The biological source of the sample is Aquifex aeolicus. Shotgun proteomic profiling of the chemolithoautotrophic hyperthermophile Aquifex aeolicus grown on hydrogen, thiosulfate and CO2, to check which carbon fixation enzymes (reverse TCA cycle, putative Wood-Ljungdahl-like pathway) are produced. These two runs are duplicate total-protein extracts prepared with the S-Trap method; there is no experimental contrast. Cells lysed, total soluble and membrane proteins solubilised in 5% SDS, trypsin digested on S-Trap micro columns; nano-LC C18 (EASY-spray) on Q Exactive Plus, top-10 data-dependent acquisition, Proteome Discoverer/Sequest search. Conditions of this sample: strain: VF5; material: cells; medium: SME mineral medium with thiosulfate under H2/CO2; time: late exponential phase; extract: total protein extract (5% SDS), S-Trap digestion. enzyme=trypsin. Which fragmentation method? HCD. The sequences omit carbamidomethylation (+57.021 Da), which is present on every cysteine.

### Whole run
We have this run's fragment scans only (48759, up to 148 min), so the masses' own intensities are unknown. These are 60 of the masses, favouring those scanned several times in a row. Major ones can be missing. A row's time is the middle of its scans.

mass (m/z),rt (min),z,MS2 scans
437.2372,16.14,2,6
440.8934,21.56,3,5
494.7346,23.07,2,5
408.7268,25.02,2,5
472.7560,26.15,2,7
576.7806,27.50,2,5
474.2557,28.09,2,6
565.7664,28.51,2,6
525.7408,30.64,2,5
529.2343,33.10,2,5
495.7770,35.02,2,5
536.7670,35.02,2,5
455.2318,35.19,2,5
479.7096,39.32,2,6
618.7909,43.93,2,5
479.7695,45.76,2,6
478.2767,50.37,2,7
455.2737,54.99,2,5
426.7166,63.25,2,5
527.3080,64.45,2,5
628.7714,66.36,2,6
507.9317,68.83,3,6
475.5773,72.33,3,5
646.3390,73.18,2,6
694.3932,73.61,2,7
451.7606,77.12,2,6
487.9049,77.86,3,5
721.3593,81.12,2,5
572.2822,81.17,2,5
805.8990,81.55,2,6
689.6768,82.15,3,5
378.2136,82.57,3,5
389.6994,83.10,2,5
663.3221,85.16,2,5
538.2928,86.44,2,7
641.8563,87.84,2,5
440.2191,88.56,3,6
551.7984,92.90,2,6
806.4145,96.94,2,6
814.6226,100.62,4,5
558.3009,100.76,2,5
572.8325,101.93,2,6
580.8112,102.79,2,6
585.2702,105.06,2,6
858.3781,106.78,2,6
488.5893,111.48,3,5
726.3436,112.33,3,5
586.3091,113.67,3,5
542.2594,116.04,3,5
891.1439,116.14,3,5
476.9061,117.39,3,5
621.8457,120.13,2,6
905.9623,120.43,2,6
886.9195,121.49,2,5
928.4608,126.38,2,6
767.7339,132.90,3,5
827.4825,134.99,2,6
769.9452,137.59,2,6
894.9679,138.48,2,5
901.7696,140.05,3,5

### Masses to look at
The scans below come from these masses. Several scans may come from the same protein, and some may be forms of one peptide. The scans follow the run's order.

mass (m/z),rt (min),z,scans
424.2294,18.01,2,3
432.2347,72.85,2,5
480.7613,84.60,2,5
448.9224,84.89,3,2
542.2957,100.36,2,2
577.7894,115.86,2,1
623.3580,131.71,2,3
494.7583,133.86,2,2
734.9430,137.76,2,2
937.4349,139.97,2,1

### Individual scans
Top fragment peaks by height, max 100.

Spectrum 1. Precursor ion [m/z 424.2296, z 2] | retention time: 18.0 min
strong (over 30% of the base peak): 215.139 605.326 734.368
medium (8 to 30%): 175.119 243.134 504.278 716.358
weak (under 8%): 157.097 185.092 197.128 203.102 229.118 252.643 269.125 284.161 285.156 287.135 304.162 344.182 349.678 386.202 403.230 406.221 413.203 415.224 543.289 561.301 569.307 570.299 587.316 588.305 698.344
Match: IETTVER - 99%
From: Large ribosomal subunit protein bL17 (rplQ, O66482)
Matched peaks: y1 +R at 175.119 | y2 +E at 304.162 | y3 +V at 403.230 | y4 +T at 504.278 | y4^2+ at 252.643 | y5 +T at 605.326 | y6 +E at 734.368 | b2 +IE at 243.134 | b3 +T at 344.182 | y2-NH3 at 287.135 | y3-NH3 at 386.202 | y5-H2O at 587.316 | y5-NH3 at 588.305 | y6-H2O at 716.358 | a2 at 215.139 | precursor-H2O^2+ at 415.224 | internal-TT-H2O at 185.092 | internal-TT at 203.102 | internal-VE at 229.118

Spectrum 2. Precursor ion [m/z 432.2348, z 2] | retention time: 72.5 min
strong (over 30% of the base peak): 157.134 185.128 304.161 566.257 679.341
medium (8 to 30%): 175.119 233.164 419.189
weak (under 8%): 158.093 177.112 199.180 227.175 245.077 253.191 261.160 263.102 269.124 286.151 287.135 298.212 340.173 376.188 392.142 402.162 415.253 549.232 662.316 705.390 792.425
Match: ALIFDER - 99%
From: Large ribosomal subunit protein bL17 (rplQ, O66482)
Matched peaks: y1 +R at 175.119 | y2 +E at 304.161 | y3 +D at 419.189 | y4 +F at 566.257 | y5 +I at 679.341 | y5^2+ at 340.173 | y6 +L at 792.425 | b2 +AL at 185.128 | b3 +I at 298.212 | y1-NH3 at 158.093 | y2-H2O at 286.151 | y2-NH3 at 287.135 | y3-NH3 at 402.162 | y4-NH3 at 549.232 | y5-NH3 at 662.316 | a2 at 157.134 | internal-LI-CO at 199.180 | internal-LI at 227.175 | internal-IF-CO at 233.164 | internal-DE at 245.077 | internal-IF at 261.160 | internal-FD at 263.102 | internal-IFD at 376.188 | internal-FDE at 392.142

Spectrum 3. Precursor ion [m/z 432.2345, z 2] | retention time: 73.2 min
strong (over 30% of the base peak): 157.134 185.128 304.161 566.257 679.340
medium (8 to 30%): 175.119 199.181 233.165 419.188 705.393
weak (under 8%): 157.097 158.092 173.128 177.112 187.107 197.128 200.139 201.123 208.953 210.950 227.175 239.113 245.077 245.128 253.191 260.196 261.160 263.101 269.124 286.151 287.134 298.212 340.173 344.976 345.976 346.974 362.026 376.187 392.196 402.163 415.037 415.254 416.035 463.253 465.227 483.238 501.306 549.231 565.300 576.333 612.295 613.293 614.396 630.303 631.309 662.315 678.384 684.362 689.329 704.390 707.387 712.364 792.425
Same precursor as scan 2. Recurring here: scan 2's b3, y1, y2, y3, y4, y5, y5^2+ and y6.
Match: ALIFDER - 99%
From: Large ribosomal subunit protein bL17 (rplQ, O66482)
Matched peaks: y1 +R at 175.119 | y2 +E at 304.161 | y3 +D at 419.188 | y4 +F at 566.257 | y5 +I at 679.340 | y5^2+ at 340.173 | y6 +L at 792.425 | b2 +AL at 185.128 | b3 +I at 298.212 | y1-NH3 at 158.092 | y2-H2O at 286.151 | y2-NH3 at 287.134 | y3-NH3 at 402.163 | y4-NH3 at 549.231 | y5-NH3 at 662.315 | a2 at 157.134 | internal-LI-CO at 199.181 | internal-LI at 227.175 | internal-IF-CO at 233.165 | internal-DE at 245.077 | internal-IF at 261.160 | internal-FD at 263.101 | internal-IFD at 376.187

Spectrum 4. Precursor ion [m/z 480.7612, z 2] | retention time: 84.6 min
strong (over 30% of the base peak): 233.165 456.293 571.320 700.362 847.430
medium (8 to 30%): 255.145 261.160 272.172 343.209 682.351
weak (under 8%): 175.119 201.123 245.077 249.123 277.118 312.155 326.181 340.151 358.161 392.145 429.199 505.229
Match: LFEDIAPR - 99%
From: Large ribosomal subunit protein bL17 (rplQ, O66482)
Matched peaks: y1 +R at 175.119 | y2 +P at 272.172 | y3 +A at 343.209 | y4 +I at 456.293 | y5 +D at 571.320 | y6 +E at 700.362 | y7 +F at 847.430 | b2 +LF at 261.160 | b4 +ED at 505.229 | y2-NH3 at 255.145 | y3-NH3 at 326.181 | y6-H2O at 682.351 | a2 at 233.165 | internal-ED at 245.077 | internal-FE-CO at 249.123 | internal-FE at 277.118 | internal-EDI-H2O at 340.151 | internal-EDI at 358.161 | internal-FED at 392.145 | internal-EDIA at 429.199

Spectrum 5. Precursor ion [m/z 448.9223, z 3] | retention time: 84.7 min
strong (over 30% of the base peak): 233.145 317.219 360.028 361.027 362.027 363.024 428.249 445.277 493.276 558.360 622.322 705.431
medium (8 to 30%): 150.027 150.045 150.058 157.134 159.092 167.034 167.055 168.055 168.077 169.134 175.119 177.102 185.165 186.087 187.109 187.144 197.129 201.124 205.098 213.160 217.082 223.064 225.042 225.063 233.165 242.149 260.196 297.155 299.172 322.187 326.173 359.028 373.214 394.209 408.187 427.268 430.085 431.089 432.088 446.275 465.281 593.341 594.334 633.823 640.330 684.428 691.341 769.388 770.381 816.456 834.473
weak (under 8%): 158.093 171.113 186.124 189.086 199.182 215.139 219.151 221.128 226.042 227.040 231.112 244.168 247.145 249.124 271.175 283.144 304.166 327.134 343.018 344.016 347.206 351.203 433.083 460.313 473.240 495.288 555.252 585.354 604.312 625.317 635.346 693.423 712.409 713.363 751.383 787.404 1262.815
Match: EGKPVEFLQGIK - 99%
From: Uncharacterized protein aq_668 (aq_668, O66899)
Matched peaks: y2 +IK at 260.196 | y3 +G at 317.219 | y4 +Q at 445.277 | y5 +L at 558.360 | y6 +F at 705.431 | y7 +E at 834.473 | b6 at 640.330 | b7 +F at 787.404 | b7^2+ at 394.209 | y4-H2O at 427.268 | y4-NH3 at 428.249 | y5-NH3^2+ at 271.175 | y7-H2O at 816.456 | b3-H2O at 297.155 | b5-H2O at 493.276 | b5-H2O^2+ at 247.145 | b6-H2O at 622.322 | b7-H2O at 769.388 | b7-NH3 at 770.381 | internal-LQG at 299.172 | internal-PVE at 326.173 | internal-PVEF at 473.240

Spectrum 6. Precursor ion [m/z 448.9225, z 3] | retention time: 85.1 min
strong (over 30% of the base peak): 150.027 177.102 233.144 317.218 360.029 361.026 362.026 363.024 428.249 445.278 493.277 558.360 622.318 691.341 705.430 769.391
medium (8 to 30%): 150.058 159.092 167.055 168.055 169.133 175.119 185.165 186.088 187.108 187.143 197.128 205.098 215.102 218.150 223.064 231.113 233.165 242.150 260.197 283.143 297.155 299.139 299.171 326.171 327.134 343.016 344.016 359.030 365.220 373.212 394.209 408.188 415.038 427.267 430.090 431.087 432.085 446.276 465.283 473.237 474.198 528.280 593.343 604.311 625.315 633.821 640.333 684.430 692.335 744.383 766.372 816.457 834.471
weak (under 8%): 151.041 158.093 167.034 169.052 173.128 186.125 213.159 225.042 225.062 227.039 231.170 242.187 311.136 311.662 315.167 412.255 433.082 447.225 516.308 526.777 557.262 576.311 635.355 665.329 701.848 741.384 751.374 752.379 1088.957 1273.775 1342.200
The same precursor as scan 5 and at about the same time. Shared peaks include that scan's b6, y2, y3, y4, y5, y6 and y7.
Match: EGKPVEFLQGIK - 99%
From: Uncharacterized protein aq_668 (aq_668, O66899)
Matched peaks: y2 +IK at 260.197 | y3 +G at 317.218 | y4 +Q at 445.278 | y5 +L at 558.360 | y6 +F at 705.430 | y7 +E at 834.471 | b3 +EGK at 315.167 | b6 +PVE at 640.333 | y2-H2O at 242.187 | y4-H2O at 427.267 | y4-NH3 at 428.249 | y7-H2O at 816.457 | b3-H2O at 297.155 | b5-H2O at 493.277 | b6-H2O at 622.318 | b6-H2O^2+ at 311.662 | b7-H2O at 769.391 | internal-LQG at 299.171 | internal-PVE at 326.171 | internal-LQGI at 412.255 | internal-PVEF at 473.237

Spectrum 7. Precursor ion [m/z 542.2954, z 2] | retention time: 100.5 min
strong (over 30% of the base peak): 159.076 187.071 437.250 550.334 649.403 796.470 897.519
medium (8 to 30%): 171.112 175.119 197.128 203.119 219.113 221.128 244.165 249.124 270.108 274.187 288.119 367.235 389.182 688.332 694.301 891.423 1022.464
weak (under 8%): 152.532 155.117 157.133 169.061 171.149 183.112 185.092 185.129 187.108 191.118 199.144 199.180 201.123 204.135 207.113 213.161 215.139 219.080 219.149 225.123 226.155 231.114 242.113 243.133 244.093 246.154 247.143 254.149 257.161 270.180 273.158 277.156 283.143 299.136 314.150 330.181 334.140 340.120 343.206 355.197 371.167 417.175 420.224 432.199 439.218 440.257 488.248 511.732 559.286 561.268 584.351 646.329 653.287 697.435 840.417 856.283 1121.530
Match: GETFVLYVR - 99%
From: Uncharacterized protein aq_668 (aq_668, O66899)
Matched peaks: y1 +R at 175.119 | y2 +V at 274.187 | y3 +Y at 437.250 | y4 +L at 550.334 | y5 +V at 649.403 | y6 +F at 796.470 | y7 +T at 897.519 | b2 +GE at 187.071 | b3 +T at 288.119 | y2-NH3 at 257.161 | y3-NH3 at 420.224 | y7-H2O^2+ at 440.257 | b2-H2O at 169.061 | b3-H2O at 270.108 | b4-H2O at 417.175 | a2 at 159.076 | internal-VL at 213.161 | internal-FV-CO at 219.149 | internal-TF-CO at 221.128 | internal-TF-H2O at 231.114 | internal-FV at 247.143 | internal-TF at 249.124 | internal-LY at 277.156
Probably co-isolated: GEFAVVMSDHIYEK [z=3] - b3 at 334.140 | y3 at 439.218 | y7 at 891.423 | y8 at 1022.464 | y9 at 1121.530

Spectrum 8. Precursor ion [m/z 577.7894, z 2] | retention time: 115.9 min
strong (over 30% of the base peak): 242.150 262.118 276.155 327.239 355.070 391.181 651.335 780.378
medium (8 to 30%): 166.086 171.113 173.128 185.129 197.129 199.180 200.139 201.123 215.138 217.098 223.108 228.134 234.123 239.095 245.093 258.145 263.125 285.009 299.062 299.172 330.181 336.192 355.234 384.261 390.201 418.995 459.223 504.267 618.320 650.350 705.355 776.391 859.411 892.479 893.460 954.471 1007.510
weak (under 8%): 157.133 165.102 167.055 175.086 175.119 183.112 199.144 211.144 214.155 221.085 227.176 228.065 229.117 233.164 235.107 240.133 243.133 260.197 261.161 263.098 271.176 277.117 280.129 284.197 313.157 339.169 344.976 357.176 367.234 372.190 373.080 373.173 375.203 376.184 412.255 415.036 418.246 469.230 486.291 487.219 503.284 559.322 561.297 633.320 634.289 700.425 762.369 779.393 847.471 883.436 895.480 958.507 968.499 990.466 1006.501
Match: no confident match

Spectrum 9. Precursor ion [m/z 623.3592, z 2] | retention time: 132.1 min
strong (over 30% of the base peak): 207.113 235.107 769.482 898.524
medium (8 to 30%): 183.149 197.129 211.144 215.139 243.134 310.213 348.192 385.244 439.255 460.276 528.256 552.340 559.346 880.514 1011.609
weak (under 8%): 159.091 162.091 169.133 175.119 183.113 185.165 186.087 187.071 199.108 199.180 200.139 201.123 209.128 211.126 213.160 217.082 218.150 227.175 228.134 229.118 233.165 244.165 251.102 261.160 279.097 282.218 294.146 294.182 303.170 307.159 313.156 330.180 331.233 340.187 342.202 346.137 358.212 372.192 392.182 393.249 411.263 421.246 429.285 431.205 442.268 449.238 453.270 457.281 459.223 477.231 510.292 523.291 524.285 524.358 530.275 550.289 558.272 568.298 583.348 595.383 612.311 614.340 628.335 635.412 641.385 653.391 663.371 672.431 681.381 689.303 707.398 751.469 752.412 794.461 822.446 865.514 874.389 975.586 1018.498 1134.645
Match: SFIEPLVELAK - 99%
From: Large ribosomal subunit protein bL17 (rplQ, O66482)
Matched peaks: y2 +AK at 218.150 | y3 +L at 331.233 | y4 +E at 460.276 | y5 +V at 559.346 | y6 +L at 672.431 | y7 +P at 769.482 | y7^2+ at 385.244 | y8 +E at 898.524 | y9 +I at 1011.609 | b2 +SF at 235.107 | b3 +I at 348.192 | b4 +E at 477.231 | y2-H2O at 200.139 | y2-NH3 at 201.123 | y4-H2O at 442.268 | y7-H2O at 751.469 | y8-H2O at 880.514 | b3-H2O at 330.180 | b4-H2O at 459.223 | a2 at 207.113 | a4 at 449.238 | internal-PL-CO at 183.149 | internal-LV-CO at 185.165 | internal-PL at 211.144 | internal-LV at 213.160 | internal-IE-CO at 215.139 | internal-VE at 229.118 | internal-FI-CO at 233.165 | internal-IE at 243.134 | internal-FI at 261.160 | internal-PLV at 310.213 | internal-IEP at 340.187 | internal-LVE at 342.202 | internal-EPLV at 439.255 | internal-IEPL at 453.270 | internal-PLVEL at 552.340

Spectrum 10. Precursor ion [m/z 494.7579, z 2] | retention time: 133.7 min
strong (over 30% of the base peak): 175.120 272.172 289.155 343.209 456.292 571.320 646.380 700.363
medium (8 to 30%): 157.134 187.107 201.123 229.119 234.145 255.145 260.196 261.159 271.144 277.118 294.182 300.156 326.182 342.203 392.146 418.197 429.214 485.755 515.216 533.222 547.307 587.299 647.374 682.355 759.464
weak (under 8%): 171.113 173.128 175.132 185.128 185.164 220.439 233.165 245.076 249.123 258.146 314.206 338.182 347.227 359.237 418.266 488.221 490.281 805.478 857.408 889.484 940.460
Against scan 4, this peptide measures about 27.99 Da heavier. Recurring here: scan 4's y1, y2, y3, y4, y5 and y6. Moved by the same mass: scan 4's b2 to 289.155, b4 to 533.222.
Match: (+27.99)-LFEDIAPR - 80%
From: Large ribosomal subunit protein bL17 (rplQ, O66482), if the peptide is right
Matched peaks: y1 +R at 175.120 | y2 +P at 272.172 | y3 +A at 343.209 | y4 +I at 456.292 | y5 +D at 571.320 | y6 +E at 700.363 | b2 +(+27.99)-LF at 289.155 | b3 +E at 418.197 | b4 +D at 533.222 | y2-NH3 at 255.145 | y3-NH3 at 326.182 | y6-H2O at 682.355 | b2-H2O at 271.144 | b4-H2O at 515.216 | a2 at 261.159 | precursor-H2O^2+ at 485.755 | internal-IA-CO at 157.134 | internal-IA at 185.128 | internal-DI-CO at 201.123 | internal-DI at 229.119 | internal-ED at 245.076 | internal-FE-CO at 249.123 | internal-FE at 277.118 | internal-DIA at 300.156 | internal-FED at 392.146

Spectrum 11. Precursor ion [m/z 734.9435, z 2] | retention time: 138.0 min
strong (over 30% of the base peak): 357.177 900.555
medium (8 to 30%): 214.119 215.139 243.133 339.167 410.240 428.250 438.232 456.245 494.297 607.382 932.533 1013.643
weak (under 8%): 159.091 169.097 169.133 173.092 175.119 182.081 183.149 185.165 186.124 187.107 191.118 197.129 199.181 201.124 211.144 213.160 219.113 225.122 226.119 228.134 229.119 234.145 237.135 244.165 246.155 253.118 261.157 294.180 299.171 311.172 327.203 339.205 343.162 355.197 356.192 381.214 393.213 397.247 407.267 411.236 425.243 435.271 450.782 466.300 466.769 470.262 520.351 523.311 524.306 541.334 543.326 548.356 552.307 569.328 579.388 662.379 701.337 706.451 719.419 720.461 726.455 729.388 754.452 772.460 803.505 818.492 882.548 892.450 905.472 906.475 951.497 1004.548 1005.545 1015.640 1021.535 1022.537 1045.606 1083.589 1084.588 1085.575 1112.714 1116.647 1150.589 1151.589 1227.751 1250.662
Match: ELNVIPPSVLIFK - 98%
From: Uncharacterized protein aq_668 (aq_668, O66899)
Matched peaks: y2 +FK at 294.180 | y3 +I at 407.267 | y4 +L at 520.351 | y6 +SV at 706.451 | y7 +P at 803.505 | y8 +P at 900.555 | y8^2+ at 450.782 | y9 +I at 1013.643 | y10 +V at 1112.714 | b2 +EL at 243.133 | b3 +N at 357.177 | b4 +V at 456.245 | b5 +I at 569.328 | y8-H2O at 882.548 | b2-H2O at 225.122 | b3-H2O at 339.167 | b4-H2O at 438.232 | b5-NH3 at 552.307 | b10-NH3 at 1045.606 | a2 at 215.139 | a4 at 428.250 | a5 at 541.334 | internal-SV-H2O at 169.097 | internal-IP-CO at 183.149 | internal-VI-CO at 185.165 | internal-NV-CO at 186.124 | internal-SV at 187.107 | internal-IP at 211.144 | internal-VI at 213.160 | internal-NV at 214.119 | internal-LN at 228.134 | internal-LNV at 327.203 | internal-PPSV at 381.214 | internal-PSVL at 397.247 | internal-PPSVL at 494.297 | internal-PPSVLI at 607.382

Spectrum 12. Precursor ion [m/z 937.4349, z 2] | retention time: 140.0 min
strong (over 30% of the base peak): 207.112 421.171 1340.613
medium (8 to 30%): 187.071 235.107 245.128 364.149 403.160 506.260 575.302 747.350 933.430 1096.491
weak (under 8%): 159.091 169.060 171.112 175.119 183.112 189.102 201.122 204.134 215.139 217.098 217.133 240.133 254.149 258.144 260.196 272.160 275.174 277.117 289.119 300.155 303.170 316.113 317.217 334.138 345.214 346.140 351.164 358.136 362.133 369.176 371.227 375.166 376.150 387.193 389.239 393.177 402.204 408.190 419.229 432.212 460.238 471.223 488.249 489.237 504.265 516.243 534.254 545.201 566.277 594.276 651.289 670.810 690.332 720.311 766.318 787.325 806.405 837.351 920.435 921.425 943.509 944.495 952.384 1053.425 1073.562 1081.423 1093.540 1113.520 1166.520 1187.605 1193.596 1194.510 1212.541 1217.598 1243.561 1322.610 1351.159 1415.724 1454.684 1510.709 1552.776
Match: SFEGIPFYWGDADELK - 99%
From: Uncharacterized protein aq_668 (aq_668, O66899)
Matched peaks: y2 +LK at 260.196 | y3 +E at 389.239 | y4 +D at 504.265 | y5 +A at 575.302 | y6 +D at 690.332 | y7 +G at 747.350 | y8 +W at 933.430 | y9 +Y at 1096.491 | y10 +F at 1243.561 | y11 +P at 1340.613 | y11^2+ at 670.810 | y13 +GI at 1510.709 | b2 +SF at 235.107 | b3 +E at 364.149 | b4 +G at 421.171 | b5 +I at 534.254 | y3-H2O at 371.227 | y11-H2O at 1322.610 | b2-H2O at 217.098 | b3-H2O at 346.140 | b4-H2O at 403.160 | b5-H2O at 516.243 | b10-H2O at 1166.520 | a2 at 207.112 | a4 at 393.177 | a5 at 506.260 | internal-EG-H2O at 169.060 | internal-GI at 171.112 | internal-EG at 187.071 | internal-PF-CO at 217.133 | internal-PF at 245.128 | internal-FE at 277.117 | internal-EGI at 300.155 | internal-ADE at 316.113 | internal-FEG at 334.138 | internal-PFY at 408.190 | internal-PFYWG at 651.289 | internal-PFYWGD at 766.318 | imm. W at 159.091

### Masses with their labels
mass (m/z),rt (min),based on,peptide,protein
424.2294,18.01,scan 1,IETTVER,rplQ
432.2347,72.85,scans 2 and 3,ALIFDER,rplQ
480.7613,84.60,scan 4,LFEDIAPR,rplQ
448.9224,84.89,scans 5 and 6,EGKPVEFLQGIK,aq_668
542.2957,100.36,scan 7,GETFVLYVR,aq_668
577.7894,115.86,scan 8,no label,-
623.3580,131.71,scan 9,SFIEPLVELAK,rplQ
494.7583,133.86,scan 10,(+27.99)-LFEDIAPR (uncertain),"rplQ, if the peptide is right"
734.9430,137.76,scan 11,ELNVIPPSVLIFK,aq_668
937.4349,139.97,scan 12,SFEGIPFYWGDADELK,aq_668

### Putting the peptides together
- Scans 1, 2, 3, 4 and 9: 4 peptides of Large ribosomal subunit protein bL17 (rplQ, O66482). These scans cover residues 27-40, 46-56 and 79-86 of its 118 residues. Scan 10 may belong here too.
- Scans 5, 6, 7, 11 and 12: 4 peptides of Uncharacterized protein aq_668 (aq_668, O66899). These scans cover residues 25-33 and 57-97 of its 112 residues.